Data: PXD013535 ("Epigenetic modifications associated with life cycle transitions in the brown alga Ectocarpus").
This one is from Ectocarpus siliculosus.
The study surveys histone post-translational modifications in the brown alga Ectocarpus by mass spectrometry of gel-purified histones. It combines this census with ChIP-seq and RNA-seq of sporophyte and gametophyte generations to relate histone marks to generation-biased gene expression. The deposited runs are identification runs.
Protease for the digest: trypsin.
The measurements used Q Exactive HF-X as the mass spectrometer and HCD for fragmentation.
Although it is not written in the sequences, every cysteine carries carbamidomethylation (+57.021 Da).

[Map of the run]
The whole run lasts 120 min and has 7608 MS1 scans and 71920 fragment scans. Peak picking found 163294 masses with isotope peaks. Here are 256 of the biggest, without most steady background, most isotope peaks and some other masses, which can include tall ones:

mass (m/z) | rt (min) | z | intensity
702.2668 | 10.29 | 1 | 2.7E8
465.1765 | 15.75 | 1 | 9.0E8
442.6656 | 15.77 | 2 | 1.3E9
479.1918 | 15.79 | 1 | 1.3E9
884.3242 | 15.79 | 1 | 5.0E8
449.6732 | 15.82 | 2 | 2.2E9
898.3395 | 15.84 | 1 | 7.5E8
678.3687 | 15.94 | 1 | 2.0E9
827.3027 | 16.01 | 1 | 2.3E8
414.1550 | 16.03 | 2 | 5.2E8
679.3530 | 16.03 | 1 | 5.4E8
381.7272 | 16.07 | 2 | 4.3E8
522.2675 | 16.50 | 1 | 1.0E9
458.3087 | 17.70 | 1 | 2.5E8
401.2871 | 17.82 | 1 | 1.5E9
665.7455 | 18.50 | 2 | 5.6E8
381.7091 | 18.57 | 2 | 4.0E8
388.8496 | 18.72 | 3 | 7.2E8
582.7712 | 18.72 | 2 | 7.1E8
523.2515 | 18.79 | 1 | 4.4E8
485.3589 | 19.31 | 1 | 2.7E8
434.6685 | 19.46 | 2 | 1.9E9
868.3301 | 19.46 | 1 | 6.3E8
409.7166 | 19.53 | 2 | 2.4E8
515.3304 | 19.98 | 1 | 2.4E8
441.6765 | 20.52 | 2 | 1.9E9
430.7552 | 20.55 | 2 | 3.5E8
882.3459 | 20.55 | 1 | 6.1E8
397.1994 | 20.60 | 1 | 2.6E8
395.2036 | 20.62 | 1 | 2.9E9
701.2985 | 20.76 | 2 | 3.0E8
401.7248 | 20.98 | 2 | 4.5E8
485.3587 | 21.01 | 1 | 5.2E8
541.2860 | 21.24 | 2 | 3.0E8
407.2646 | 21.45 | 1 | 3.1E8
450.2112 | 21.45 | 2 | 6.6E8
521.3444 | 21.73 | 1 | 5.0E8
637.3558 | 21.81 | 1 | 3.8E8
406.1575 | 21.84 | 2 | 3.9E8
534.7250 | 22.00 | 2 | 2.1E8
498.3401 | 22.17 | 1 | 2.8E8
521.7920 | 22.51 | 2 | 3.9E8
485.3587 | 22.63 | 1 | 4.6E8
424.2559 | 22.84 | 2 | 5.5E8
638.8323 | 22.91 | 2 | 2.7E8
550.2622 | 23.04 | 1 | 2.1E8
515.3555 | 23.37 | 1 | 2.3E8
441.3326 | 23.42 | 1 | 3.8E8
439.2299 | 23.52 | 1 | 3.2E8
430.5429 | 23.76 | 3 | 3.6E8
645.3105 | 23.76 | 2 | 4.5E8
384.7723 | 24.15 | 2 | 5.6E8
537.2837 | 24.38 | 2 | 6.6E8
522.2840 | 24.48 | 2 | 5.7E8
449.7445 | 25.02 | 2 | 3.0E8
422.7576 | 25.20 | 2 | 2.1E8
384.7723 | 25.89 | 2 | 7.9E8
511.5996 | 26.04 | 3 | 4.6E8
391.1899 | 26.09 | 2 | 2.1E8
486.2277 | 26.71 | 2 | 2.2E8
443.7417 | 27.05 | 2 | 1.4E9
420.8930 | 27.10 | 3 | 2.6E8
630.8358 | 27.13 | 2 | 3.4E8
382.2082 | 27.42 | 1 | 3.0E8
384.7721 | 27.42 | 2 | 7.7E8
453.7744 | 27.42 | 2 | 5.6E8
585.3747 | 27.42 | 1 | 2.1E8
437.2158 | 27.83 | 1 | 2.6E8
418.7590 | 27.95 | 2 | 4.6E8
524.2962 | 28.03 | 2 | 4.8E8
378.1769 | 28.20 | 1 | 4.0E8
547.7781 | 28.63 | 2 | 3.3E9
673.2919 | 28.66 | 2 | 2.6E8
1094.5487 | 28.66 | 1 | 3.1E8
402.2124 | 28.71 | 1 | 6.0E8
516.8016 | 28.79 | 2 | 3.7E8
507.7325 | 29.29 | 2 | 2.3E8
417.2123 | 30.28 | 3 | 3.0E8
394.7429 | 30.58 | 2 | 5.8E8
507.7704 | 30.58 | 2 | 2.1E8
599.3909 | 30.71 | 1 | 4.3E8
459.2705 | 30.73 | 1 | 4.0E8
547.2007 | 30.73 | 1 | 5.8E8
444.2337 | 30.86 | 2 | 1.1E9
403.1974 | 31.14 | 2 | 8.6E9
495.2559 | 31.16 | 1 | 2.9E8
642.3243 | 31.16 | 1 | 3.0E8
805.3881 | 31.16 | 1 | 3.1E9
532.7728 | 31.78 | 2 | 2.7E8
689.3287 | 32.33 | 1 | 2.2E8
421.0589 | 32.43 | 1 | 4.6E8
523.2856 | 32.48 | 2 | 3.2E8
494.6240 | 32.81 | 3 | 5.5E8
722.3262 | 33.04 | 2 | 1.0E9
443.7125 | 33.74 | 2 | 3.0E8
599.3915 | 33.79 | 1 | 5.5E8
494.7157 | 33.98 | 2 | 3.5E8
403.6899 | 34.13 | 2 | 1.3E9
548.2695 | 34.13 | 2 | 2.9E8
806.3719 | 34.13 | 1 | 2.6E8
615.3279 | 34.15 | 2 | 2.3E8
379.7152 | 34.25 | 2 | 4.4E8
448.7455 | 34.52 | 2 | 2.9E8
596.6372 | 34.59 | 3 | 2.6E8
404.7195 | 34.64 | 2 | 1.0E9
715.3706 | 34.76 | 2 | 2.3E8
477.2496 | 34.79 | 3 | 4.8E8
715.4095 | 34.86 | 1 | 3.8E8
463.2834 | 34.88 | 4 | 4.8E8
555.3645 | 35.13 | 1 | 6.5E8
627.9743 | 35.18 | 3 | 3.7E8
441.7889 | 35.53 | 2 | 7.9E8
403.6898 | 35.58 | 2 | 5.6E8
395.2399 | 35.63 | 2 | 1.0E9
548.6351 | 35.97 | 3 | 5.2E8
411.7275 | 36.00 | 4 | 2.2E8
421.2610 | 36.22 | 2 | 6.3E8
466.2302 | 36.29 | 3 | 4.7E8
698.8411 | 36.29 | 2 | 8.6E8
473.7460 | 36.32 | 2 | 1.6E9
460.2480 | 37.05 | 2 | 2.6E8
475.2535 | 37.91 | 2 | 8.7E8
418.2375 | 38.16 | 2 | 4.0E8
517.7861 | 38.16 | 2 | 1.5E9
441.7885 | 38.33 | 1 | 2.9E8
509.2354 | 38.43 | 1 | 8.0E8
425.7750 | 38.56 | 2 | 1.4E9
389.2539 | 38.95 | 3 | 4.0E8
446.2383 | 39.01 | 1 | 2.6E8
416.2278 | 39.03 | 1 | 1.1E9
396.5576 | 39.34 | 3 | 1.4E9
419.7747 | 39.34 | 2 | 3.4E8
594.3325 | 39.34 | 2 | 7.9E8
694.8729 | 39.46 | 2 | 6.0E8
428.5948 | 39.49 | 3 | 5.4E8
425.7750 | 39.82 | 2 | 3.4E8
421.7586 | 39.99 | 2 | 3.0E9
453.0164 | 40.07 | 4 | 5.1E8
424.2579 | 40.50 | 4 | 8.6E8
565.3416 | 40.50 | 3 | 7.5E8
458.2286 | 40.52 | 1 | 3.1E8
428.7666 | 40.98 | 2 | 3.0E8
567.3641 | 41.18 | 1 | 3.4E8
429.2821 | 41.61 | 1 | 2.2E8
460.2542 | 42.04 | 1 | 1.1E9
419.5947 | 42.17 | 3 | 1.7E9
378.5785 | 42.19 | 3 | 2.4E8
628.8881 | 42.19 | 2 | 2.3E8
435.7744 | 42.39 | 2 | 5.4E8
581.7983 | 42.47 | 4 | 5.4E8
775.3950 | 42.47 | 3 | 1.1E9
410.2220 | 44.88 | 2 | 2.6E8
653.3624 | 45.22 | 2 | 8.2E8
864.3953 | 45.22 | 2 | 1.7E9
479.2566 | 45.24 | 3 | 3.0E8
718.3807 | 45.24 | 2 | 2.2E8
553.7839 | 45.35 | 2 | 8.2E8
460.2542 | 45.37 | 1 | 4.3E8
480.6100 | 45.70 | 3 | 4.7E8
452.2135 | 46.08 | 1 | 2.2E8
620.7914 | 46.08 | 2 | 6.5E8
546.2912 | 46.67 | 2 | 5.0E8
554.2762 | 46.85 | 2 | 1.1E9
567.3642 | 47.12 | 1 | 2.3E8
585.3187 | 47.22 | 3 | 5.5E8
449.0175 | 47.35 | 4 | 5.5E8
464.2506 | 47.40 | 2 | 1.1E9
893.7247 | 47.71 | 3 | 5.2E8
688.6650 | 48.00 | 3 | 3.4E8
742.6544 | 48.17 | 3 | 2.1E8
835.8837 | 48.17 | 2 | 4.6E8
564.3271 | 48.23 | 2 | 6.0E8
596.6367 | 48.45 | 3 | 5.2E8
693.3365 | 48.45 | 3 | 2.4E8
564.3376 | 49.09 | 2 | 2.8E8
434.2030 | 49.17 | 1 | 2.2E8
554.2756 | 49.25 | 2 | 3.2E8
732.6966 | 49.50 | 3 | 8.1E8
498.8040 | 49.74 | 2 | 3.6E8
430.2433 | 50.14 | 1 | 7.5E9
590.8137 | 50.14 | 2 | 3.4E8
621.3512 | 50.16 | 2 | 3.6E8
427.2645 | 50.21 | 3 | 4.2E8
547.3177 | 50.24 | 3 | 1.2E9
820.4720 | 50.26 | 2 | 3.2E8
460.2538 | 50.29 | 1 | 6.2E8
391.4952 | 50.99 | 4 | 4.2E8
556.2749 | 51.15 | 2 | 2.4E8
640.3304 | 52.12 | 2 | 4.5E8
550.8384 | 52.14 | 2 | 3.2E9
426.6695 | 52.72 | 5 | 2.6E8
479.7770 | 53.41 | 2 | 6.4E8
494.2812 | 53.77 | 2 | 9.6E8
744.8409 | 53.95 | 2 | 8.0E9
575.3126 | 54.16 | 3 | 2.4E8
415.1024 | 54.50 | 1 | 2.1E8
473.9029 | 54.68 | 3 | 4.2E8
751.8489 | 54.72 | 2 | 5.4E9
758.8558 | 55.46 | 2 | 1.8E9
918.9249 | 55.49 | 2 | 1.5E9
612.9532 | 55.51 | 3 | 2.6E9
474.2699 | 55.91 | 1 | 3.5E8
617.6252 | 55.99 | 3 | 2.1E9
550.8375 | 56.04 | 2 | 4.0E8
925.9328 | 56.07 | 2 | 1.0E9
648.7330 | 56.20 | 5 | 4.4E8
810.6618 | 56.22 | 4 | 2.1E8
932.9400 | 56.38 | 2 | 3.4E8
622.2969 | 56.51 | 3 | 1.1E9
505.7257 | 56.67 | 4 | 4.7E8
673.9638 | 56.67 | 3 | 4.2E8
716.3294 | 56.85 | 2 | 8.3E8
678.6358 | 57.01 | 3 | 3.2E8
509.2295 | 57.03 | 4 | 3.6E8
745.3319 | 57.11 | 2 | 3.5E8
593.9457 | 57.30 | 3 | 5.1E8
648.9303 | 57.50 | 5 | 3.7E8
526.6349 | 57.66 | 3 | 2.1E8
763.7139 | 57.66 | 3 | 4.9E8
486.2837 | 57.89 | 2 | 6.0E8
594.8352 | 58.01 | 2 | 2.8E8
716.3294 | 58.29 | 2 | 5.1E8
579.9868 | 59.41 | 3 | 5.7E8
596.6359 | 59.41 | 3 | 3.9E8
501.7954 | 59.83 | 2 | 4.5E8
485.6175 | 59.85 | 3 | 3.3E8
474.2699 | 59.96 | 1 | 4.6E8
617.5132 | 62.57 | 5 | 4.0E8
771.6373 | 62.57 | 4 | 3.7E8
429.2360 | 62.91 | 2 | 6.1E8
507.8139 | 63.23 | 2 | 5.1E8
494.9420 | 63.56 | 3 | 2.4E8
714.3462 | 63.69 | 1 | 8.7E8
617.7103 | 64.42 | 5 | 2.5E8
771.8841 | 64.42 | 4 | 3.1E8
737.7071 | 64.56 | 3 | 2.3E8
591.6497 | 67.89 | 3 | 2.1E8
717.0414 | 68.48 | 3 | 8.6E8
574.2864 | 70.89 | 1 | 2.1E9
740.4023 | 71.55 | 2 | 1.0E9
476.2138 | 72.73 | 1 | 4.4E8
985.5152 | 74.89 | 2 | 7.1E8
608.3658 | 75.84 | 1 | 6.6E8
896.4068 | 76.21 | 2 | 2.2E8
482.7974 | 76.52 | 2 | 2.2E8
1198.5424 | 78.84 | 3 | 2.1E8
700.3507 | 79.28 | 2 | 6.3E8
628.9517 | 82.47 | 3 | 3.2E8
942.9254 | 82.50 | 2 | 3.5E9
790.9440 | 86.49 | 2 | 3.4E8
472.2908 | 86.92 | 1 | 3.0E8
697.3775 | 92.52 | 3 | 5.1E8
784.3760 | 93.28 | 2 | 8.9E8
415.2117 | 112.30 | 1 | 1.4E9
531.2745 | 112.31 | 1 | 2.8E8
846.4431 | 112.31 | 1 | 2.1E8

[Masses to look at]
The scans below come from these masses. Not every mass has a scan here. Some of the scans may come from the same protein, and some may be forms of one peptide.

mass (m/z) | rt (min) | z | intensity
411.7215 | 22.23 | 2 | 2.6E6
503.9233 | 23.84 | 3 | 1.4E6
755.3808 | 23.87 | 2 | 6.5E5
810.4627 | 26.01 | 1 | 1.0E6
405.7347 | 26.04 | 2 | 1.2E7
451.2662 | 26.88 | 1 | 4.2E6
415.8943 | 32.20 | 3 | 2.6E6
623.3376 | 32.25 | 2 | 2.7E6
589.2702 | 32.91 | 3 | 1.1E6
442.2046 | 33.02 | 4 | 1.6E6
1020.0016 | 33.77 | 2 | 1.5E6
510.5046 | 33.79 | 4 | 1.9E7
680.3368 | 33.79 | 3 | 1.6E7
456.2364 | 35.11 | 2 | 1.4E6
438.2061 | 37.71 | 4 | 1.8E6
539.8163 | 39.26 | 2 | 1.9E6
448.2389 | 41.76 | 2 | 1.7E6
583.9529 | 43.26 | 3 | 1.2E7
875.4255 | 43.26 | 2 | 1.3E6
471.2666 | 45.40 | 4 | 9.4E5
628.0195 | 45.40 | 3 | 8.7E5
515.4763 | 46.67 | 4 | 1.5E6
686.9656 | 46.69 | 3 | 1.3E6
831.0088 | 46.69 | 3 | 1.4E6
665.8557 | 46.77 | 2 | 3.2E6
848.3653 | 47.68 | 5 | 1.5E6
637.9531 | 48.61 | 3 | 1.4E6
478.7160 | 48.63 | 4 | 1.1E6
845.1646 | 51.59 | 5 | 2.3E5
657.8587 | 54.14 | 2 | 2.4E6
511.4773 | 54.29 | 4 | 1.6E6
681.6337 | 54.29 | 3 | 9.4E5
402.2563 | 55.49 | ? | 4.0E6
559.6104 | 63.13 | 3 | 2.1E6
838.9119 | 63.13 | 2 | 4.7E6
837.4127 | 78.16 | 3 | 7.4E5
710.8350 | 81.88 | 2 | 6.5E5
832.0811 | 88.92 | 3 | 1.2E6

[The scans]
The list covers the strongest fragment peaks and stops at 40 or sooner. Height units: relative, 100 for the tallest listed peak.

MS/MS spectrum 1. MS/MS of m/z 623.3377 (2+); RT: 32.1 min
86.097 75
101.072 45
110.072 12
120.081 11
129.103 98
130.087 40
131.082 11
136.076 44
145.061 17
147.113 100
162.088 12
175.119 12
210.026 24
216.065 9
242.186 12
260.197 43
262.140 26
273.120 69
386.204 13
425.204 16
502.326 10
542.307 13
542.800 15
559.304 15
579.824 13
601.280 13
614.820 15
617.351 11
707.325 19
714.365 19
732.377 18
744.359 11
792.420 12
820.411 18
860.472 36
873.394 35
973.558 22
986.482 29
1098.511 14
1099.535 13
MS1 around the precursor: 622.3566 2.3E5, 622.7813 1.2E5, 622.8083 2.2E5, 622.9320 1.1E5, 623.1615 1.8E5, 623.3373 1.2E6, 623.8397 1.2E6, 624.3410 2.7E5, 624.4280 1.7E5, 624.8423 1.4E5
Suggested sequence: SGQIKDDEILK
Est. probability: 0.99
Fragment annotation:
86.097: imm. L/I
101.072: imm. Q
129.103: y1-H2O+
130.087: y1-NH3+
145.061: b2+
147.113: y1+
242.186: y2-H2O+
260.197: y2+
273.120: b3+
386.204: b4+
502.326: y4+
542.307: y9-H2O++
542.800: y9-NH3++
579.824: y10++
614.820: p-NH3++
617.351: y5+
714.365: y6-H2O+
732.377: y6+
744.359: b7+
860.472: y7+
873.394: b8+
973.558: y8+
986.482: b9+

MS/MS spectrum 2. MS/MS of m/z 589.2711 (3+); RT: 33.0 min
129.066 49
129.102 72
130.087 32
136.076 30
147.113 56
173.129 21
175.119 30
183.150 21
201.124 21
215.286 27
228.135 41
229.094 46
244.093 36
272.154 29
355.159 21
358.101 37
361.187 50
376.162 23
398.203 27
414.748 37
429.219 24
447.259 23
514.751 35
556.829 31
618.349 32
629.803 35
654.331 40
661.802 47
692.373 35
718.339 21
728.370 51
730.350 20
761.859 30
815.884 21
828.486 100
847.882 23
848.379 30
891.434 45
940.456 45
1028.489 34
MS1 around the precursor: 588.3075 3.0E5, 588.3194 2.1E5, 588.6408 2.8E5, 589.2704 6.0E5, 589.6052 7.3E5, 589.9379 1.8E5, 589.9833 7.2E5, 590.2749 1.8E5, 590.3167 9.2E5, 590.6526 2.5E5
Suggested sequence: AGDSLFM[+15.9949]HYSGHGGSVK
Est. probability: 0.99
Fragment annotation:
129.066: b2+
129.102: y1-H2O+
130.087: y1-NH3+
136.076: imm. Y
147.113: y1+
244.093: b3+
447.259: y5+
514.751: y10++
629.803: y12-CH4SO++
661.802: y12++
718.339: y13++
728.370: y8+
761.859: y14++
815.884: y16-CH4SO++
847.882: y16++
848.379: y16++ isotope
891.434: y9+
1028.489: y10+

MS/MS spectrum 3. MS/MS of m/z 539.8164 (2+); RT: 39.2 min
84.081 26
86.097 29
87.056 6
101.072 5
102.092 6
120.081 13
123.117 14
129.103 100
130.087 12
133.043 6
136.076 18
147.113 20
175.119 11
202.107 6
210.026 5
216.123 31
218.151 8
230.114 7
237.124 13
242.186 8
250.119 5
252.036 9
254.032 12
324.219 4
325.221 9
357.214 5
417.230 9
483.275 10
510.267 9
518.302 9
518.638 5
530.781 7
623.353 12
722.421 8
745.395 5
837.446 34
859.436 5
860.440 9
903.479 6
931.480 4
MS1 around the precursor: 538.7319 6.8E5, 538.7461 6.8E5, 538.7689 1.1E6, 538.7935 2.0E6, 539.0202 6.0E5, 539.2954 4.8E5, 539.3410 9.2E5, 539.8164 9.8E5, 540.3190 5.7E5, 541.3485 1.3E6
Suggested sequence: LKDVIFTSR
Est. probability: 0.99
Fragment annotation:
84.081: imm. K-NH3
86.097: imm. L/I
120.081: imm. F
175.119: y1+
242.186: b2+
357.214: b3+
483.275: y8++
510.267: y4+
623.353: y5+
722.421: y6+
837.446: y7+

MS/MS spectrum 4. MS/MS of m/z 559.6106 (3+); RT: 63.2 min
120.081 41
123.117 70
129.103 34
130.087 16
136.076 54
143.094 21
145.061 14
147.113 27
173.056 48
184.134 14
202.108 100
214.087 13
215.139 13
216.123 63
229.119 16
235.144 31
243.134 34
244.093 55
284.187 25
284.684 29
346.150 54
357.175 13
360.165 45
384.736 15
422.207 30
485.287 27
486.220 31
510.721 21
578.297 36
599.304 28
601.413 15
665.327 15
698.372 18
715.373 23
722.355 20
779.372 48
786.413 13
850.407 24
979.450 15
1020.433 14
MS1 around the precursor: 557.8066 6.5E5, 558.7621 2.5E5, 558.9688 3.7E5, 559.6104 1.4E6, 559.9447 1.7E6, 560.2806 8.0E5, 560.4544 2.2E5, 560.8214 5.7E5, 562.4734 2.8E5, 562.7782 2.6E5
Suggested sequence: DGALELVEAGGSGVM[+15.9949]QK
Est. probability: 0.99
Fragment annotation:
129.103: y1-H2O+
130.087: y1-NH3+
145.061: a2+
147.113: y1+
173.056: b2+
244.093: b3+
357.175: b4+
422.207: y3+
486.220: b5+
578.297: y5+
599.304: b6+
665.327: y6+
698.372: b7+
715.373: y8-CH4SO+
722.355: y7+
779.372: y8+
786.413: y9-CH4SO+
850.407: y9+
979.450: y10+

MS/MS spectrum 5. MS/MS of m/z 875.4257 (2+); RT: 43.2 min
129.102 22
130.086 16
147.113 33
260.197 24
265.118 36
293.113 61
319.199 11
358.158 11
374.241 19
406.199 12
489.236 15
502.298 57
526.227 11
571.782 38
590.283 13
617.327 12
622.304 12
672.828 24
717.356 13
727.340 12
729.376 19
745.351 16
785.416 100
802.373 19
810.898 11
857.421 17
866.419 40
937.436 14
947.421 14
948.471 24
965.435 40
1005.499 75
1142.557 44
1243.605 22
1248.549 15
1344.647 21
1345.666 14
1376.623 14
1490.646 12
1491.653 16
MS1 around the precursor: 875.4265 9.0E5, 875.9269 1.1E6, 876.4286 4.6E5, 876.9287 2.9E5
Suggested sequence: EYITTHGYPADGANLK
Est. probability: 0.99
Fragment annotation:
129.102: y1-H2O+
130.086: y1-NH3+
147.113: y1+
260.197: y2+
265.118: a2+
293.113: b2+
374.241: y3+
406.199: b3+
489.236: b4-H2O+
502.298: y5+
526.227: int(PADGAN)
571.782: y11++
590.283: b5-H2O+
617.327: y6+
622.304: y12++
672.828: y13++
717.356: a6+
727.340: b6-H2O+
729.376: y14++
745.351: b6+
785.416: y8+
802.373: b7+
810.898: y15++
866.419: p-H2O++
937.436: a8+
947.421: b8-H2O+
948.471: y9+
965.435: b8+
1005.499: y10+
1142.557: y11+
1243.605: y12+
1248.549: b11+
1344.647: y13+
1376.623: b13+
1490.646: b14+
1491.653: b14+ isotope

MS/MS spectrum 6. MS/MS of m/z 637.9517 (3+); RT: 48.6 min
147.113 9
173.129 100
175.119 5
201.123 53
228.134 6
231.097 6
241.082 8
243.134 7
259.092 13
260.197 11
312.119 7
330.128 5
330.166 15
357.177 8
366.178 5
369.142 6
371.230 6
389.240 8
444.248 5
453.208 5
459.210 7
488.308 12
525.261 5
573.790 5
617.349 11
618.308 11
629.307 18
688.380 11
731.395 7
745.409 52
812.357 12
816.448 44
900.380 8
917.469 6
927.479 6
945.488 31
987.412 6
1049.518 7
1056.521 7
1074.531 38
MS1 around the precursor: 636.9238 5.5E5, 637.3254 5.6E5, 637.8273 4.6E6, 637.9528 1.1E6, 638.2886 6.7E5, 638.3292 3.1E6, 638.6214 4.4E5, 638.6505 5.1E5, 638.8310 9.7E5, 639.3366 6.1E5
Suggested sequence: DIHSPFDLSGGDESGNHK
Est. probability: 0.85
Fragment annotation:
147.113: y1+
201.123: a2+
366.178: b3+
453.208: b4+
812.357: b7+
900.380: y9+
987.412: y10+

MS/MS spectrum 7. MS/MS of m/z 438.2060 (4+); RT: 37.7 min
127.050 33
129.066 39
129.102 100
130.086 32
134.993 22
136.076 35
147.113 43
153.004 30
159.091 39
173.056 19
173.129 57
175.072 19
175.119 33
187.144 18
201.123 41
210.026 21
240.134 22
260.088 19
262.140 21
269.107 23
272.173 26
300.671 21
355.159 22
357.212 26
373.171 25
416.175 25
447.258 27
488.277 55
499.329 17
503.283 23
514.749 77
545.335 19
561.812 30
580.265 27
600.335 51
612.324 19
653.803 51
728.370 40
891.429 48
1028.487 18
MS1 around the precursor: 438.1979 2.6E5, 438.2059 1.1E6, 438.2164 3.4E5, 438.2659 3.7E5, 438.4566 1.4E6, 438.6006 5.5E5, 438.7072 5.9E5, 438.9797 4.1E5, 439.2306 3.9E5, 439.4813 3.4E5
Against scan 2, the neutral mass is about 16.00 Da lighter. Recurring here: scan 2's b2+, y1+, y5+, y8+, y9+, y10+ and y10++. Moved by the same mass, divided by the ion's charge: scan 2's y12++ to 653.803.
Suggested sequence: AGDSLFMHYSGHGGSVK
Est. probability: 0.99
Fragment annotation:
129.066: b2+
129.102: y1-H2O+
130.086: y1-NH3+
136.076: imm. Y
147.113: y1+
260.088: int(GDS)
373.171: int(GDSL)
416.175: int(FMH)
447.258: y5+
514.749: y10++
580.265: y11++
653.803: y12++
728.370: y8+
891.429: y9+
1028.487: y10+

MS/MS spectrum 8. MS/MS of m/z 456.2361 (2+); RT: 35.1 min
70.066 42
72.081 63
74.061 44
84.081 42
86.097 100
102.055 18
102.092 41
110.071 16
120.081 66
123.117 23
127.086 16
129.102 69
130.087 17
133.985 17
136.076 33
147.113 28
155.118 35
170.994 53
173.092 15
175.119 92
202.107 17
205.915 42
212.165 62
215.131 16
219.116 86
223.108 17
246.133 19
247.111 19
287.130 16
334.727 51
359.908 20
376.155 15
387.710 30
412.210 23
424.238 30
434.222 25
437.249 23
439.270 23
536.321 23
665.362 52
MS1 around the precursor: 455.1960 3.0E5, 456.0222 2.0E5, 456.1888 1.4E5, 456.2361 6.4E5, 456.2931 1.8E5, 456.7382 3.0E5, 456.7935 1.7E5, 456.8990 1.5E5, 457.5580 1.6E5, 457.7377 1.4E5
Suggested sequence: M[+15.9949]VEVYVR
Est. probability: 0.99
Fragment annotation:
72.081: imm. V
102.055: imm. E
136.076: imm. Y
175.119: y1+
219.116: a2+
247.111: b2+
376.155: b3+
424.238: p-CH4SO++
437.249: y3+
536.321: y4+
665.362: y5+

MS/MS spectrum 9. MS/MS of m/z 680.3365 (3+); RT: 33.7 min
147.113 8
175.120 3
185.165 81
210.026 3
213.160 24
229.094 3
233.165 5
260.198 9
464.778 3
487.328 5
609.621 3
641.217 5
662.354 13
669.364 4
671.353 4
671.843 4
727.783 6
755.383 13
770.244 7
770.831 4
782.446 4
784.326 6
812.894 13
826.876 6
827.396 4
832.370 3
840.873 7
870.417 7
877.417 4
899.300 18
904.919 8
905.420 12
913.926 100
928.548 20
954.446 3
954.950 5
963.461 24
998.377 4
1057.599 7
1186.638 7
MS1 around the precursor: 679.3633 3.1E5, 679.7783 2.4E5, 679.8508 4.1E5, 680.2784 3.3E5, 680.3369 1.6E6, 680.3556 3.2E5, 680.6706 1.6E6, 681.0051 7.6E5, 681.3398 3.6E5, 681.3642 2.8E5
Suggested sequence: IVSDDGEHEEPSKENILK
Est. probability: 0.99
Fragment annotation:
147.113: y1+
185.165: a2+
213.160: b2+
260.198: y2+
464.778: y8++
487.328: y4+
609.621: y16+++
662.354: y11++
755.383: y13++
812.894: y14++
870.417: y15++
904.919: y16-H2O++
905.420: y16-NH3++
913.926: y16++
928.548: y8+
954.950: y17-NH3++
963.461: y17++
1057.599: y9+
1186.638: y10+

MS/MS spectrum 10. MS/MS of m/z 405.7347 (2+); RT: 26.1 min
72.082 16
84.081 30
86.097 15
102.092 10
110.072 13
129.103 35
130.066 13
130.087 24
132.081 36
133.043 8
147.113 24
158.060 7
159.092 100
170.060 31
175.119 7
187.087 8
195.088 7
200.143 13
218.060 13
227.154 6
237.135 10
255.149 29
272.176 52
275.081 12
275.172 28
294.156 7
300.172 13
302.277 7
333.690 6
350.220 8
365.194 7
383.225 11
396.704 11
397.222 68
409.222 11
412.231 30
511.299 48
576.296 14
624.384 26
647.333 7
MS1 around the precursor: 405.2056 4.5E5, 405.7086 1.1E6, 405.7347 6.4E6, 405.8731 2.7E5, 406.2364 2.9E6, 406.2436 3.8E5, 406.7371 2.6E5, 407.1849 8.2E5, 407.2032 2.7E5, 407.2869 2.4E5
Suggested sequence: WLVHGAK
Est. probability: 0.99
Fragment annotation:
72.082: imm. V
84.081: imm. K-NH3
86.097: imm. L/I
110.072: imm. H
129.103: y1-H2O+
130.087: y1-NH3+
147.113: y1+
159.092: imm. W
195.088: int(HG)
237.135: int(VH)
272.176: a2+
275.172: y3+
294.156: int(VHG)
300.172: b2+
350.220: int(LVH)
365.194: int(VHGA)
397.222: p-NH3++
412.231: y4+
511.299: y5+
624.384: y6+

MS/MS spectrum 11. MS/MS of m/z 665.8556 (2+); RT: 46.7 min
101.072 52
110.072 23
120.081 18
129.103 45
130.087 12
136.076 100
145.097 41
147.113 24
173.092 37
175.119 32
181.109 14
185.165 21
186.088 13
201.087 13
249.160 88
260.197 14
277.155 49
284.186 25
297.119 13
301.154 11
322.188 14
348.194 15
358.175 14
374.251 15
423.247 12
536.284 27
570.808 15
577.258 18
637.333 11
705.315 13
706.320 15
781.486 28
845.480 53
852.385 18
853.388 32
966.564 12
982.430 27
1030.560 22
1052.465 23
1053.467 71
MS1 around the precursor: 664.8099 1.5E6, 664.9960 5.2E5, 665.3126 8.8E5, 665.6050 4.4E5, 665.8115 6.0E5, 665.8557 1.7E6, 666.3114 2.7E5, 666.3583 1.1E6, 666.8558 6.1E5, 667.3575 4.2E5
Suggested sequence: TAQGQPM[+15.9949]LVELK
Est. probability: 0.99
Fragment annotation:
101.072: imm. Q
129.103: y1-H2O+
130.087: y1-NH3+
145.097: a2+
147.113: y1+
173.092: b2+
260.197: y2+
301.154: b3+
358.175: b4+
423.247: y7++
570.808: y10-H2O++
781.486: y7-CH4SO+
845.480: y7+
966.564: y9-CH4SO+
1030.560: y9+
Likely also present: YLAEFQSAEDR, charge 2, m/z 664.81; its peaks: y1+ 175.119, b2+ 277.155, b3+ 348.194, y5+ 577.258, y6+ 705.315, y7+ 852.385, y9+ 1052.465

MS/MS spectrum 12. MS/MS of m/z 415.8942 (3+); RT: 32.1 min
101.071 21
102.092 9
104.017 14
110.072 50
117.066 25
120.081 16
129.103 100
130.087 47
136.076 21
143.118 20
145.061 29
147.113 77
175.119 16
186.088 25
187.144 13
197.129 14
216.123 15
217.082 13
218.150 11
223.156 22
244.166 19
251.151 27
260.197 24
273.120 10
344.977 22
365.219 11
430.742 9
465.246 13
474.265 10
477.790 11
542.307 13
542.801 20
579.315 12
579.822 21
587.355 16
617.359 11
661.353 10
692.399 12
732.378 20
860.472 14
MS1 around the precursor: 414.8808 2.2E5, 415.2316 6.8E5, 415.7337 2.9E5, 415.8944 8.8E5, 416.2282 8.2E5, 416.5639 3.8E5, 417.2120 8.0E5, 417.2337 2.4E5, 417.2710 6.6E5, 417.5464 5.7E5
Same neutral mass as scan 1, in a different charge state and at about the same time. The peaks in common include scan 1's b2+, b3+, y1+, y2+, y6+, y7+ and y10++.
Suggested sequence: SGQIKDDEILK
Est. probability: 0.99
Fragment annotation:
101.071: imm. Q
117.066: a2+
129.103: y1-H2O+
130.087: y1-NH3+
145.061: b2+
147.113: y1+
187.144: y3++
260.197: y2+
273.120: b3+
430.742: y7++
542.307: y9-H2O++
542.801: y9-NH3++
579.822: y10++
732.378: y6+
860.472: y7+

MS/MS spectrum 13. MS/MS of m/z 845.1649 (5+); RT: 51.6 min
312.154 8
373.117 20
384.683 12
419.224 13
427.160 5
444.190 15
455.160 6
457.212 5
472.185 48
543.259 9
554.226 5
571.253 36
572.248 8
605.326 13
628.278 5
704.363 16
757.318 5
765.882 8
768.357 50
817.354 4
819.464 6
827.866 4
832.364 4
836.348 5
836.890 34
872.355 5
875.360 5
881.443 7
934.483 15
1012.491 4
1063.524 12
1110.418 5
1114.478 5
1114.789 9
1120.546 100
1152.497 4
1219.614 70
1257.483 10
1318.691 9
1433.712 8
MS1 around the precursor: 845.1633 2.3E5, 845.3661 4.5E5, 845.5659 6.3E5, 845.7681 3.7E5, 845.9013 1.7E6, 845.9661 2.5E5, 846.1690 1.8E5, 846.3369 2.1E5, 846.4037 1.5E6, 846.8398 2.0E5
Suggested sequence: AGDSLFM[+15.9949]HYSGHGGSVKDNTGDEEDNKDETMIPVDYM[+15.9949]K
Est. probability: 0.50
Other candidates: AGDSLFMHYSGHGGSVKDNTGDEEDNKDETM[+15.9949]IPVDYM[+15.9949]K (0.05)
Too few site-determining ions to place the modification firmly.
Fragment annotation, assuming the first:
384.683: y6++
457.212: y3+
554.226: y4-H2O+
572.248: y4+
704.363: y6-CH4SO+
768.357: y6+
832.364: p-CH4SO^5
875.360: b8+
881.443: y7+
1012.491: y8+
1114.478: b31+++
Likely also present: CPDVVGEDTISVSGGAK, charge 2, m/z 845.90; its peaks: b3+ 373.117, y5+ 419.224, b4+ 472.185, b5+ 571.253, y7+ 605.326, b6+ 628.278, b7+ 757.318, y10+ 934.483, y11+ 1063.524, y12+ 1120.546, y13+ 1219.614, y14+ 1318.691, y15+ 1433.712

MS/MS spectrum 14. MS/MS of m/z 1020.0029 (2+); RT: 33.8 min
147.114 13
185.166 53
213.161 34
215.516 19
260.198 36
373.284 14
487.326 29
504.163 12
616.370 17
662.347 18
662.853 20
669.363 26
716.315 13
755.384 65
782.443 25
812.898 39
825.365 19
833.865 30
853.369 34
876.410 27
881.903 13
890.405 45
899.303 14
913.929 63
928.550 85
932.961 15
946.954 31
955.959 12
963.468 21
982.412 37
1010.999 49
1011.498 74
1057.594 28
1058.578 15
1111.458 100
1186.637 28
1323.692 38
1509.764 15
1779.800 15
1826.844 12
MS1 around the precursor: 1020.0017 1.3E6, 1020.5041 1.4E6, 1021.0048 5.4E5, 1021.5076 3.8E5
The same neutral mass as scan 9, at another charge and at about the same time. Shared peaks include scan 9's y8+, y9+, y10+, y11++, y13++, y14++, y16++ and y17++.
Suggested sequence: IVSDDGEHEEPSKENILK
Est. probability: 0.99
Fragment annotation:
147.114: y1+
185.166: a2+
213.161: b2+
260.198: y2+
373.284: y3+
487.326: y4+
616.370: y5+
662.347: y11++
662.853: y11++ isotope
669.363: int(PSKENI)
716.315: b7+
755.384: y13++
812.898: y14++
833.865: b15++
853.369: b8+
881.903: b16-NH3++
890.405: b16++
913.929: y16++
928.550: y8+
946.954: b17++
963.468: y17++
982.412: b9+
1010.999: p-H2O++
1011.498: p-NH3++
1057.594: y9+
1111.458: b10+
1186.637: y10+
1323.692: y11+
1509.764: y13+
1779.800: b16+
1826.844: y16+

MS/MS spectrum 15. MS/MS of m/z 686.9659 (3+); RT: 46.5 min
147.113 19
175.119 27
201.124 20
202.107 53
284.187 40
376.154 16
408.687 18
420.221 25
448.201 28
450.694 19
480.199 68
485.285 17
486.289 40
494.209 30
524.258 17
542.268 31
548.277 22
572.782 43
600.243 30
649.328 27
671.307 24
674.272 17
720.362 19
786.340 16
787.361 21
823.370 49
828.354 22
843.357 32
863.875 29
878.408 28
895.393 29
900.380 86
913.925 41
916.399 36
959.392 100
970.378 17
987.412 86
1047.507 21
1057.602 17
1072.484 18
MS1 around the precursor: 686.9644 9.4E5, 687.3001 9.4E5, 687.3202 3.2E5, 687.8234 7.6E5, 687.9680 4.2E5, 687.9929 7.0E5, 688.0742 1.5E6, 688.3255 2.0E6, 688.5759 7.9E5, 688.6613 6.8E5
Compared with scan 6, this peptide measures about 147.04 Da heavier. Recurring here: scan 6's y1+, y9+ and y10+. Moved by the same mass: scan 6's b4+ to 600.243 (b5+ here), b7+ to 959.392 (b8+ here).
Suggested sequence: M[+15.9949]DIHSPFDLSGGDESGNHK
Est. probability: 0.99
Fragment annotation:
147.113: y1+
201.124: int(LS)
376.154: b3+
450.694: y9++
480.199: b8++
494.209: y10++
524.258: y5-H2O+
542.268: y5+
600.243: b5+
671.307: y6+
786.340: y7+
843.357: y8+
895.393: b8-CH4SO+
900.380: y9+
959.392: b8+
970.378: y10-NH3+
987.412: y10+
1072.484: b9+

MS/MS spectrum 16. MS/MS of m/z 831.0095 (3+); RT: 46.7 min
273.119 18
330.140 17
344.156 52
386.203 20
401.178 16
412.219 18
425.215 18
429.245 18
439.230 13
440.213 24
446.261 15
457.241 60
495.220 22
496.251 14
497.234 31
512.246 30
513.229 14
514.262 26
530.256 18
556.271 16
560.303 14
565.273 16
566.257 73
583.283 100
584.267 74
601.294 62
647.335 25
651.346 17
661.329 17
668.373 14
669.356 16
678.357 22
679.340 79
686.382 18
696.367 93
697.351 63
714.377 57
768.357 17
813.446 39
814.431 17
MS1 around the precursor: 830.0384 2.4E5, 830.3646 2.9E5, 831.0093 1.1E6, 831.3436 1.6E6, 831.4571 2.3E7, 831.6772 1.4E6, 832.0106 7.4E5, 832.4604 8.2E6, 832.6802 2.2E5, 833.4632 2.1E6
Suggested sequence: DNTGDEEDNKDETM[+15.9949]IPVDYM[+15.9949]K
Est. probability: 0.60
Fragment annotation:
556.271: y9-H2O++
565.273: y9++
768.357: y6+

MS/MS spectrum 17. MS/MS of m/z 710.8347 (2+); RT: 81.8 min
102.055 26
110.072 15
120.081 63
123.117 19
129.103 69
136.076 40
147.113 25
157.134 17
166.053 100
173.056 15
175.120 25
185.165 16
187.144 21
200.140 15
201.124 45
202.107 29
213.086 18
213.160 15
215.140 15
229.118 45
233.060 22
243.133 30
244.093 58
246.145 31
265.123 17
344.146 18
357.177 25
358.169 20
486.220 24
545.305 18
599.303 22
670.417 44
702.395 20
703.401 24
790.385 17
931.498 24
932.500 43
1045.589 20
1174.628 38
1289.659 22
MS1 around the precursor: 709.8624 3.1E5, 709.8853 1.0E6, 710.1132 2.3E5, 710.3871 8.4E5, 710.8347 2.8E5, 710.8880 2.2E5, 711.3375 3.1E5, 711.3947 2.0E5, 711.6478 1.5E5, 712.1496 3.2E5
Compared with scan 4, this peptide measures about 256.16 Da lighter. Shared peaks include that scan's b2+, b3+, b4+, b5+ and b6+. Moved by the same mass: scan 4's y3+ to 166.053 (y1+ here).
Suggested sequence: DGALELVEAGGSGVM[+15.9949]
Est. probability: 0.99
Fragment annotation:
102.055: imm. E
166.053: y1+
173.056: b2+
201.124: y2-CH4SO+
244.093: b3+
265.123: y2+
357.177: b4+
486.220: b5+
599.303: b6+

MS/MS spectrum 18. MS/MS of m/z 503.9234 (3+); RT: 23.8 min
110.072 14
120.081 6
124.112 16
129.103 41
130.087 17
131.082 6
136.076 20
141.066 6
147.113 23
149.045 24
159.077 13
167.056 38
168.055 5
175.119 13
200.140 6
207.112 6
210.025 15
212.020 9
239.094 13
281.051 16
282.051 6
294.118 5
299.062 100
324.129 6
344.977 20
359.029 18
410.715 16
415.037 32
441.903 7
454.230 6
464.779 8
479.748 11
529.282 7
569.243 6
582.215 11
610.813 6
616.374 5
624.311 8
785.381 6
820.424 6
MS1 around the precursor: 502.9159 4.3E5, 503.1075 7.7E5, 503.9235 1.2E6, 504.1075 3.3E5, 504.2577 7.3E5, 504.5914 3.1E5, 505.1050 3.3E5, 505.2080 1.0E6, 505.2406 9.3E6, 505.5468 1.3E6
Relative to scan 14, this peptide measures about 529.24 Da lighter. Recurring here: scan 14's y1+ and y5+. Moved by the same mass, divided by the ion's charge: scan 14's b8+ to 324.129 (b3+ here), b10+ to 582.215 (b5+ here), b15++ to 569.243 (b10++ here).
Suggested sequence: GEHEEPSKENILK
Est. probability: 0.90
Fragment annotation:
110.072: imm. H
129.103: y1-H2O+
130.087: y1-NH3+
147.113: y1+
159.077: a2+
324.129: b3+
441.903: y11+++
464.779: y8++
569.243: b10++
582.215: b5+
616.374: y5+

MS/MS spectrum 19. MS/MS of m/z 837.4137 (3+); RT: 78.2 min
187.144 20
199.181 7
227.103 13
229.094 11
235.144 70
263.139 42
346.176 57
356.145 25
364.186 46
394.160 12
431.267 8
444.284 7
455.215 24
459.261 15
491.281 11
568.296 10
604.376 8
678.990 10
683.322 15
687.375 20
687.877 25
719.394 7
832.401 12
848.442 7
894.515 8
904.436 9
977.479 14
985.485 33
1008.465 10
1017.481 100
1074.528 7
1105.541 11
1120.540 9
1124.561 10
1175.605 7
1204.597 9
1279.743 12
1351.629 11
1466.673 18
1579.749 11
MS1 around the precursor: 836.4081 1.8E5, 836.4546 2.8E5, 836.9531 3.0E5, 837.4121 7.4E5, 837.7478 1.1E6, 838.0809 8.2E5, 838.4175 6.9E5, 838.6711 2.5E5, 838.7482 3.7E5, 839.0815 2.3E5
Suggested sequence: YVTIPEEVLDM[+15.9949]VQEEDLSKEK
Est. probability: 0.99
Fragment annotation:
227.103: int(PE)
235.144: a2+
263.139: b2+
346.176: b3-H2O+
356.145: int(PEE)
364.186: b3+
455.215: int(PEEV)
459.261: b4-H2O+
491.281: y4+
568.296: int(PEEVL)
604.376: y5+
683.322: int(PEEVLD)
719.394: y6+
832.401: b7+
848.442: y7+
904.436: y15++
977.479: y8+
985.485: y17-CH4SO++
1008.465: y17-H2O++
1017.481: y17++
1105.541: y9+
1124.561: y19++
1204.597: y10+
1351.629: y11+
1466.673: y12+
1579.749: y13+

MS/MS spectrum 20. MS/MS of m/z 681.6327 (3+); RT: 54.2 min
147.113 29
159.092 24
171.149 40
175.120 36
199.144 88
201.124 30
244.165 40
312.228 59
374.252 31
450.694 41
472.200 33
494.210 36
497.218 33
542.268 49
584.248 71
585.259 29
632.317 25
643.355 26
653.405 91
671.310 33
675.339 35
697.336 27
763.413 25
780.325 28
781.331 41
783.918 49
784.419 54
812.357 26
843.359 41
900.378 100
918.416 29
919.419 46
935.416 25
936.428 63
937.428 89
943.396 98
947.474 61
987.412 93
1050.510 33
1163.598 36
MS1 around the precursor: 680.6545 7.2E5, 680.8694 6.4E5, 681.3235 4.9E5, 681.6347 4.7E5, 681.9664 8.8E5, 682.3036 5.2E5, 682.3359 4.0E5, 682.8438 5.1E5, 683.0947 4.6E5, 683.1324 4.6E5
Compared with scan 15, the neutral mass is about 16.00 Da lighter. The peaks in common include that scan's y1+, y5+, y6+, y8+, y9+, y9++, y10+ and y10++. Moved by the same mass, divided by the ion's charge: scan 15's b5+ to 584.248, b8+ to 943.396, b8++ to 472.200.
Suggested sequence: MDIHSPFDLSGGDESGNHK
Est. probability: 0.99
Fragment annotation:
147.113: y1+
450.694: y9++
472.200: b8++
494.210: y10++
497.218: b4+
542.268: y5+
584.248: b5+
671.310: y6+
843.359: y8+
900.378: y9+
943.396: b8+
987.412: y10+

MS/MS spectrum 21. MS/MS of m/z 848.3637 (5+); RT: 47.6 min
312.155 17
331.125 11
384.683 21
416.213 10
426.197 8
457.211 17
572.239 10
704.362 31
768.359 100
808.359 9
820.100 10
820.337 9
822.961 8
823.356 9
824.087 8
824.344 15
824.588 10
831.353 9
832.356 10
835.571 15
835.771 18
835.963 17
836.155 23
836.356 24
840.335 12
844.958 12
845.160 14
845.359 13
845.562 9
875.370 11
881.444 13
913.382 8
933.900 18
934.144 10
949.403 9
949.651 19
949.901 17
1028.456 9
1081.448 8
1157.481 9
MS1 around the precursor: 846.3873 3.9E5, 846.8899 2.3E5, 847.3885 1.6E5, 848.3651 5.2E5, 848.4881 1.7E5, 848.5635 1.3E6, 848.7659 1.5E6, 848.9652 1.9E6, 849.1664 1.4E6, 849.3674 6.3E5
Suggested sequence: AGDSLFMHYSGHGGSVKDNTGDEEDNKDETM[+31.9898]IPVDYM[+15.9949]K
Est. probability: 0.40
Fragment annotation:
312.155: int(PVD)
331.125: b4+
384.683: y6++
426.197: b5-H2O+
457.211: y3+
572.239: y4+
704.362: y6-CH4SO+
768.359: y6+
831.353: b24+++
844.958: p-NH3^5
845.160: p-NH3^5 isotope
845.359: p-NH3^5 2nd isotope
845.562: p-NH3^5 3rd isotope
881.444: y7+
1157.481: b32+++

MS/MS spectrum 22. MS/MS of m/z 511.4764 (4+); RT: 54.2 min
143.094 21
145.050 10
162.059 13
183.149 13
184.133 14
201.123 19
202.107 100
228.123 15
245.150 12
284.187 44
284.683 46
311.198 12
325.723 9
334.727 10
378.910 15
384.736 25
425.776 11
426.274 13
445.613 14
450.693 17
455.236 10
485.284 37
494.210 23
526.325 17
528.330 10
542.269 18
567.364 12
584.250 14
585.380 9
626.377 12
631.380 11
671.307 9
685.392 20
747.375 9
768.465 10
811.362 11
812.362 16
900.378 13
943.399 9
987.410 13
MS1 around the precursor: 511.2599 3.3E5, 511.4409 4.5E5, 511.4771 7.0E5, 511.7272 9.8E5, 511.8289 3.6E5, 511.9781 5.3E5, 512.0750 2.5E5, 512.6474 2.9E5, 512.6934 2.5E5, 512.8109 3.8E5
Same neutral mass as scan 20, in a different charge state and at about the same time. Shared peaks include scan 20's b5+, b8+, y5+, y6+, y9+, y9++, y10+ and y10++.
Suggested sequence: MDIHSPFDLSGGDESGNHK
Est. probability: 0.90
Fragment annotation:
228.123: y4++
450.693: y9++
455.236: y4+
494.210: y10++
542.269: y5+
584.250: b5+
671.307: y6+
900.378: y9+
943.399: b8+
987.410: y10+

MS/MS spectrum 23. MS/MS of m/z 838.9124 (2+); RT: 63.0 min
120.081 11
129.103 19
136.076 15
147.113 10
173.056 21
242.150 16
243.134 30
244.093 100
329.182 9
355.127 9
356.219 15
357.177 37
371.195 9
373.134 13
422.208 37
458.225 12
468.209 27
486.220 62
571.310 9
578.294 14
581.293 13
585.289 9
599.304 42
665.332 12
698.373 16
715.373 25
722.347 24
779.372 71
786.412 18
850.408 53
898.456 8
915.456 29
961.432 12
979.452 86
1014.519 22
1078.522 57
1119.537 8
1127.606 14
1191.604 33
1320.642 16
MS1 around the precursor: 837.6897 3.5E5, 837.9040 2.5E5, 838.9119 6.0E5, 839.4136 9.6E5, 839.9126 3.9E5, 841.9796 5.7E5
The same neutral mass as scan 4, in a different charge state and at about the same time. Shared peaks include that scan's y1+, y3+, y5+, y6+, y7+, y8+, y9+ and y10+.
Suggested sequence: DGALELVEAGGSGVM[+15.9949]QK
Est. probability: 0.99
Fragment annotation:
129.103: y1-H2O+
147.113: y1+
173.056: b2+
242.150: int(GAL)
243.134: int(LE)
244.093: b3+
329.182: a4+
356.219: int(LEL)
357.177: b4+
371.195: int(GALE)
422.208: y3+
458.225: a5+
468.209: b5-H2O+
486.220: b5+
571.310: a6+
578.294: y5+
581.293: b6-H2O+
599.304: b6+
665.332: y6+
698.373: b7+
715.373: y8-CH4SO+
722.347: y7+
779.372: y8+
786.412: y9-CH4SO+
850.408: y9+
898.456: b9+
915.456: y10-CH4SO+
979.452: y10+
1014.519: y11-CH4SO+
1078.522: y11+
1127.606: y12-CH4SO+
1191.604: y12+
1320.642: y13+

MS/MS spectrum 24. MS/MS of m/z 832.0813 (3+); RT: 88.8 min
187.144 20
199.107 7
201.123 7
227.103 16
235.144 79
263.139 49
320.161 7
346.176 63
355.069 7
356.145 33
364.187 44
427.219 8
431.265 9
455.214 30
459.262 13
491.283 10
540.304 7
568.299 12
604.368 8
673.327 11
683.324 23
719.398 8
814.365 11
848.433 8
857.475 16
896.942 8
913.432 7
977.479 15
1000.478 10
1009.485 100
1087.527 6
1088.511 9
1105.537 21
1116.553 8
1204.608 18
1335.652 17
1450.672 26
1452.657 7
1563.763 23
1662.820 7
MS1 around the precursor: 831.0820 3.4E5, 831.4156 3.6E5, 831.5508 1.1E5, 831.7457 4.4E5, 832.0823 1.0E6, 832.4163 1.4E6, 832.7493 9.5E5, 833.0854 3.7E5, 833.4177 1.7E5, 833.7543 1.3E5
Relative to scan 19, the neutral mass is about 16.00 Da lighter. Recurring here: scan 19's b3+, y4+, y5+, y6+, y7+, y8+, y9+ and y10+. Shifted by that mass, divided by the ion's charge: that scan's y11+ to 1335.652, y12+ to 1450.672, y13+ to 1563.763, y17++ to 1009.485, y19++ to 1116.553.
Suggested sequence: YVTIPEEVLDMVQEEDLSKEK
Est. probability: 0.99
Fragment annotation:
199.107: int(PE-CO)
201.123: int(VT)
227.103: int(PE)
235.144: a2+
263.139: b2+
346.176: b3-H2O+
356.145: int(PEE)
364.187: b3+
455.214: int(PEEV)
459.262: b4-H2O+
491.283: y4+
568.299: int(PEEVL)
604.368: y5+
683.324: int(PEEVLD)
719.398: y6+
848.433: y7+
977.479: y8+
1000.478: y17-H2O++
1009.485: y17++
1087.527: y9-H2O+
1088.511: y9-NH3+
1105.537: y9+
1116.553: y19++
1204.608: y10+
1335.652: y11+
1450.672: y12+
1563.763: y13+
1662.820: y14+

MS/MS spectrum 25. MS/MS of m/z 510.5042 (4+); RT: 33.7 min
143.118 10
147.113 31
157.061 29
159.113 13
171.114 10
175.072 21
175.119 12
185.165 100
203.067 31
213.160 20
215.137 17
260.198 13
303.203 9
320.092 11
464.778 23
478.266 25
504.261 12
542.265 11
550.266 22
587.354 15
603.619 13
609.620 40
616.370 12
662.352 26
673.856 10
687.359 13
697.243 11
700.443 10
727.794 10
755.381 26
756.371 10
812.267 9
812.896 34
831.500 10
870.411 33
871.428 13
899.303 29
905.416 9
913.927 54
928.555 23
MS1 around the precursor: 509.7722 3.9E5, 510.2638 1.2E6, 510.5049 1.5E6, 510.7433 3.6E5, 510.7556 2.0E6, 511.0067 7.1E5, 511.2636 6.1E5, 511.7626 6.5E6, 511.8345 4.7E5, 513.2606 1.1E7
The same neutral mass as scan 9, in a different charge state and at about the same time. Recurring here: scan 9's y8+, y8++, y11++, y13++, y14++, y15++, y16++ and y16+++.
Suggested sequence: IVSDDGEHEEPSKENILK
Est. probability: 0.99
Fragment annotation:
147.113: y1+
175.072: int(SD-CO)
185.165: a2+
203.067: int(SD)
213.160: b2+
260.198: y2+
464.778: y8++
542.265: y14+++
609.620: y16+++
616.370: y5+
662.352: y11++
755.381: y13++
812.896: y14++
831.500: y7+
870.411: y15++
905.416: y16-NH3++
913.927: y16++
928.555: y8+

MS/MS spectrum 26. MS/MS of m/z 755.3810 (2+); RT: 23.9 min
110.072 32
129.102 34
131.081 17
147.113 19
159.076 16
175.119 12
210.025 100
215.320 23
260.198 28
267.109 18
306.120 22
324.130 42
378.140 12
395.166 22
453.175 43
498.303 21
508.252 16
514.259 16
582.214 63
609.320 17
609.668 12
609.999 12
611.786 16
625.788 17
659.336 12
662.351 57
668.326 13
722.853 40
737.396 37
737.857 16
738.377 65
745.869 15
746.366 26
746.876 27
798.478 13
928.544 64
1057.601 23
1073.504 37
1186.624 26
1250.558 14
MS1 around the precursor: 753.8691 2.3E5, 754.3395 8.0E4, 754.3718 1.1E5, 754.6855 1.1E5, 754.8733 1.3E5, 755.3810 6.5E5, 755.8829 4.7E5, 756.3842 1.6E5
Same neutral mass as scan 18, in a different charge state and at about the same time. Recurring here: that scan's b3+, b5+ and y1+.
Suggested sequence: GEHEEPSKENILK
Est. probability: 0.99
Fragment annotation:
110.072: imm. H
129.102: y1-H2O+
147.113: y1+
159.076: a2+
260.198: y2+
267.109: int(EH)
306.120: b3-H2O+
324.130: b3+
453.175: b4+
582.214: b5+
625.788: b11++
662.351: y11++
746.366: p-H2O++
746.876: p-NH3++
928.544: y8+
1057.601: y9+
1186.624: y10+
1250.558: b11+

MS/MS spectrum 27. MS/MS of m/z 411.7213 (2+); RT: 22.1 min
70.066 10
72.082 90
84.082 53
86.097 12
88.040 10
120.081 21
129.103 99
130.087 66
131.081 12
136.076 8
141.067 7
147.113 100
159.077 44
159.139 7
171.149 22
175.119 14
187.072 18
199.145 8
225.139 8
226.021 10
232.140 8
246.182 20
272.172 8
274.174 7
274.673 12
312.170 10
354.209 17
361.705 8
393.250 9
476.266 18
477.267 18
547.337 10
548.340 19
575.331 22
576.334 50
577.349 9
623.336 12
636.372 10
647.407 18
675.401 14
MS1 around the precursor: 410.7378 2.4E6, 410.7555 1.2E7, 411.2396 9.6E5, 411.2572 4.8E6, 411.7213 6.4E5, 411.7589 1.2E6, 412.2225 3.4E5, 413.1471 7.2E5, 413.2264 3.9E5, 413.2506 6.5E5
Suggested sequence: DADKFVK
Est. probability: 0.80
Fragment annotation:
72.082: imm. V
84.082: imm. K-NH3
88.040: a1+
120.081: imm. F
129.103: y1-H2O+
130.087: y1-NH3+
147.113: y1+
159.077: a2+
187.072: b2+
246.182: y2+
354.209: y6++
393.250: y3+
636.372: y5+

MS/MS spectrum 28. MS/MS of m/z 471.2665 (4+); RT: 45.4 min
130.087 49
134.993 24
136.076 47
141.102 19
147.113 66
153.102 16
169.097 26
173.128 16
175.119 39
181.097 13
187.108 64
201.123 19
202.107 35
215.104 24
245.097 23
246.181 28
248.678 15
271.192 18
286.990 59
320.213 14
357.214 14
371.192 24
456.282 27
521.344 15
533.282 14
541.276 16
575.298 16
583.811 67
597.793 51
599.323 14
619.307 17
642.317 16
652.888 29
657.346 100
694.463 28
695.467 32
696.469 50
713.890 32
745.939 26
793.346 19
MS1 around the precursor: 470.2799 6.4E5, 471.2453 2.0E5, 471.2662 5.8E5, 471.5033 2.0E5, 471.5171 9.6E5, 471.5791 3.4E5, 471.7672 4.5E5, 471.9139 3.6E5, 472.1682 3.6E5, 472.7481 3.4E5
Suggested sequence: LKDVIFTSRDADKFVK
Est. probability: 0.99
Fragment annotation:
130.087: y1-NH3+
147.113: y1+
246.181: y2+
357.214: b3+
456.282: b4+
521.344: y4+
533.282: y9++
575.298: y10-NH3++
583.811: y10++
657.346: y11++
713.890: y12++

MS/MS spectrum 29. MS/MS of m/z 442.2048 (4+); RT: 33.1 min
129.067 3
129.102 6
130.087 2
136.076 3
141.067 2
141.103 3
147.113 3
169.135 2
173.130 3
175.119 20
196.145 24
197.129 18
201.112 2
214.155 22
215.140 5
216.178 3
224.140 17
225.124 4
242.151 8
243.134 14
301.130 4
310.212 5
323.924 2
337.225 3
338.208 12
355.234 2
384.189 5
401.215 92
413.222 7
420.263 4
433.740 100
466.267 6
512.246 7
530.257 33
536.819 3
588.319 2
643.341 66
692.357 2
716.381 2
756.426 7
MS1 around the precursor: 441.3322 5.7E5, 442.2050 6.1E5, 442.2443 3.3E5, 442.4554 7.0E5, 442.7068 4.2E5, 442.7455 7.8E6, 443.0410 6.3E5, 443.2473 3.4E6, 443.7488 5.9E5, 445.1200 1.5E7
Suggested sequence: AGDSLFM[+15.9949]HYSGHGGSVK
Est. probability: 0.60
Fragment annotation:
129.067: b2+
129.102: y1-H2O+
130.087: y1-NH3+
136.076: imm. Y
147.113: y1+

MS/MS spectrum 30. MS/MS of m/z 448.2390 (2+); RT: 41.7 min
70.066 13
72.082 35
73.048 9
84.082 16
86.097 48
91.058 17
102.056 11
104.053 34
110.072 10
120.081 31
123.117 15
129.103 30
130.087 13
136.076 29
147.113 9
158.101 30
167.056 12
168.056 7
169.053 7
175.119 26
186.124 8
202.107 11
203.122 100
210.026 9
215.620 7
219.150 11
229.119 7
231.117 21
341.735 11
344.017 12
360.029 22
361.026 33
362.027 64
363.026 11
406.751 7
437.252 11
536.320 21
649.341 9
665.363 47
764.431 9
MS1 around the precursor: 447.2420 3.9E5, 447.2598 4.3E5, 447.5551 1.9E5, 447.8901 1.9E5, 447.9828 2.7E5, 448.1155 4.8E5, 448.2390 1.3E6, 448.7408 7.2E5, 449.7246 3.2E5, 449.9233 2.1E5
Against scan 8, this peptide measures about 15.99 Da lighter. Shared peaks include that scan's y1+, y3+, y4+ and y5+. Shifted by that mass: scan 8's b2+ to 231.117.
Suggested sequence: MVEVYVR
Est. probability: 0.99
Fragment annotation:
72.082: imm. V
102.056: imm. E
104.053: imm. M
136.076: imm. Y
175.119: y1+
203.122: a2+
229.119: int(VE)
231.117: b2+
437.252: y3+
536.320: y4+
665.363: y5+
764.431: y6+

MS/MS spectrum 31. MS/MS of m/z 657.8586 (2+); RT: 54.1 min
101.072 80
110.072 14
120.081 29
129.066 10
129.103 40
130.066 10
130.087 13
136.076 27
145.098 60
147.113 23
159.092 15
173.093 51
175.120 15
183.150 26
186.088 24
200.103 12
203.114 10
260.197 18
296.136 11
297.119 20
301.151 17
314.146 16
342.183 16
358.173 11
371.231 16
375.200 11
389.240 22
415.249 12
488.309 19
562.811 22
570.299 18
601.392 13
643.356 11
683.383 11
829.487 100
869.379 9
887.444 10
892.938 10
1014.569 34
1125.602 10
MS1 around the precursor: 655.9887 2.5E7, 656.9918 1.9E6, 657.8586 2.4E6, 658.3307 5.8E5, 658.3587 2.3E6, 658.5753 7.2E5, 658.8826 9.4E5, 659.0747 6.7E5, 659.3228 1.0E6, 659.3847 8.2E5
Relative to scan 11, the neutral mass is about 15.99 Da lighter. The peaks in common include that scan's b2+, b3+, b4+, y1+ and y2+. Moved by the same mass, divided by the ion's charge: scan 11's y7+ to 829.487, y7++ to 415.249, y9+ to 1014.569.
Suggested sequence: TAQGQPMLVELK
Est. probability: 0.99
Fragment annotation:
101.072: imm. Q
129.103: y1-H2O+
130.087: y1-NH3+
145.098: a2+
147.113: y1+
173.093: b2+
186.088: int(QG)
200.103: int(AQ)
260.197: y2+
301.151: b3+
314.146: int(QGQ)
342.183: int(PML)
358.173: b4+
371.231: y3-H2O+
389.240: y3+
415.249: y7++
488.309: y4+
562.811: y10-H2O++
570.299: int(PMLVE)
601.392: y5+
683.383: int(PMLVEL)
829.487: y7+
1014.569: y9+
1125.602: y10-NH3+

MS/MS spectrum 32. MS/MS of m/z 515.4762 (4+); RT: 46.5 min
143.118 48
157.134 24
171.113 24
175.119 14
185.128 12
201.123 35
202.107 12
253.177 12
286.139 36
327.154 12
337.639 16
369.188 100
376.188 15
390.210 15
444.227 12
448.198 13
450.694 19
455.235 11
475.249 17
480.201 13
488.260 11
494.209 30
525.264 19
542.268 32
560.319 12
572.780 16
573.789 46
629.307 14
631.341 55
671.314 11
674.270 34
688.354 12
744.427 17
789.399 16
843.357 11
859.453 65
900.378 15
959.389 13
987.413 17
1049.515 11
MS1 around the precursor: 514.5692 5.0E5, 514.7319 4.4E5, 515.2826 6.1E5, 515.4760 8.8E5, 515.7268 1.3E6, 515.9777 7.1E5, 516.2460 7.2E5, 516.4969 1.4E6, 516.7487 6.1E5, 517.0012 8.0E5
Same neutral mass as scan 15, in a different charge state and at about the same time. Shared peaks include that scan's b8++, y5+, y6+, y8+, y9+, y9++, y10+ and y10++.
Suggested sequence: M[+15.9949]DIHSPFDLSGGDESGNHK
Est. probability: 0.90
Fragment annotation:
327.154: y6-H2O++
376.188: int(FDL)
450.694: y9++
455.235: y4+
480.201: b8++
494.209: y10++
542.268: y5+
671.314: y6+
843.357: y8+
900.378: y9+
959.389: b8+
987.413: y10+
Likely also present: AVDLGVVGGDK, charge 2, m/z 515.28; its peaks: b2+ 171.113, b3+ 286.139, y5+ 475.249, y7+ 631.341, y8+ 744.427, y9+ 859.453

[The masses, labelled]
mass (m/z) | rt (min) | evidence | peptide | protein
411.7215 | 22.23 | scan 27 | DADKFVK (uncertain) | LSm4, if the peptide is right
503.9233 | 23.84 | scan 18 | GEHEEPSKENILK | Metacaspase (D8LJ59)
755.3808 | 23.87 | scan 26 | GEHEEPSKENILK | Metacaspase (D8LJ59)
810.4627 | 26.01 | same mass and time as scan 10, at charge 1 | WLVHGAK | Metacaspase (D8LJ59)
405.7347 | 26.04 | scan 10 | WLVHGAK | Metacaspase (D8LJ59)
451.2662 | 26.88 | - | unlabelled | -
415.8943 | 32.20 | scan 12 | SGQIKDDEILK | Metacaspase (D8LJ59)
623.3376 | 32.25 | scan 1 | SGQIKDDEILK | Metacaspase (D8LJ59)
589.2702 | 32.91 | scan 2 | AGDSLFM[+15.9949]HYSGHGGSVK | Metacaspase (D8LJ59)
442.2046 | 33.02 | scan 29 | AGDSLFM[+15.9949]HYSGHGGSVK (uncertain) | Metacaspase (D8LJ59), if the peptide is right
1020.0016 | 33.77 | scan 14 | IVSDDGEHEEPSKENILK | Metacaspase (D8LJ59)
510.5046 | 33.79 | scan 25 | IVSDDGEHEEPSKENILK | Metacaspase (D8LJ59)
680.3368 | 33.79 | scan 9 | IVSDDGEHEEPSKENILK | Metacaspase (D8LJ59)
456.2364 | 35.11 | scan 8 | M[+15.9949]VEVYVR | LSm4
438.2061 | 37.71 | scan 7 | AGDSLFMHYSGHGGSVK | Metacaspase (D8LJ59)
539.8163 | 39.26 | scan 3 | LKDVIFTSR | LSm4
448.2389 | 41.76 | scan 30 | MVEVYVR | LSm4
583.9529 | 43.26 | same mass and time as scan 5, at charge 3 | EYITTHGYPADGANLK | Metacaspase (D8LJ59)
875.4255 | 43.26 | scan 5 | EYITTHGYPADGANLK | Metacaspase (D8LJ59)
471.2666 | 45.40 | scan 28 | LKDVIFTSRDADKFVK | LSm4
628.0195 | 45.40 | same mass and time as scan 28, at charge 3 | LKDVIFTSRDADKFVK | LSm4
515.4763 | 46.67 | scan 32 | M[+15.9949]DIHSPFDLSGGDESGNHK | Metacaspase (D8LJ59)
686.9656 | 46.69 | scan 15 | M[+15.9949]DIHSPFDLSGGDESGNHK | Metacaspase (D8LJ59)
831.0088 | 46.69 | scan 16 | DNTGDEEDNKDETM[+15.9949]IPVDYM[+15.9949]K (uncertain) | Metacaspase (D8LJ59), if the peptide is right
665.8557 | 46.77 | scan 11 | TAQGQPM[+15.9949]LVELK | LSm4
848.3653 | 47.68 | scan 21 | AGDSLFMHYSGHGGSVKDNTGDEEDNKDETM[+31.9898]IPVDYM[+15.9949]K (only a guess) | Metacaspase (D8LJ59), if the peptide is right
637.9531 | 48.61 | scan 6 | DIHSPFDLSGGDESGNHK | Metacaspase (D8LJ59)
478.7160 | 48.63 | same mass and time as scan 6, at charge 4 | DIHSPFDLSGGDESGNHK | Metacaspase (D8LJ59)
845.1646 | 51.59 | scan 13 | AGDSLFM[+15.9949]HYSGHGGSVKDNTGDEEDNKDETMIPVDYM[+15.9949]K (uncertain) | Metacaspase (D8LJ59), if the peptide is right
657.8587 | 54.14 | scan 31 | TAQGQPMLVELK | LSm4
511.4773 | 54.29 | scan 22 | MDIHSPFDLSGGDESGNHK | Metacaspase (D8LJ59)
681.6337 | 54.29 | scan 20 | MDIHSPFDLSGGDESGNHK | Metacaspase (D8LJ59)
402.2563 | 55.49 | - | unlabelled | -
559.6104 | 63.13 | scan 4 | DGALELVEAGGSGVM[+15.9949]QK | Metacaspase (D8LJ59)
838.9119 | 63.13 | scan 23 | DGALELVEAGGSGVM[+15.9949]QK | Metacaspase (D8LJ59)
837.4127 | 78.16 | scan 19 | YVTIPEEVLDM[+15.9949]VQEEDLSKEK | LSm4
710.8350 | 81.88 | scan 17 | DGALELVEAGGSGVM[+15.9949] | Metacaspase (D8LJ59)
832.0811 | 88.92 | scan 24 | YVTIPEEVLDMVQEEDLSKEK | LSm4

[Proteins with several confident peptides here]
- Scans 1, 2, 4, 5, 6, 7, 9, 10, 12, 14, 15, 17, 18, 20, 22, 23, 25, 26 and 32: 10 peptides of Metacaspase (Esi_0024_0077, D8LJ59). These scans cover residues 149-167, 194-227, 231-254, 276-286 and 321-337 of its 354 residues. Scans 13, 16, 21 and 29 may belong here too.
- Scans 3, 8, 11, 19, 24, 28, 30 and 31: 5 peptides of U6 snRNA-associated Sm-like protein LSm4 (LSm4, D7G8J7). These scans cover residues 9-20, 40-62 and 68-88 of its 165 residues. Scan 27 may belong here too.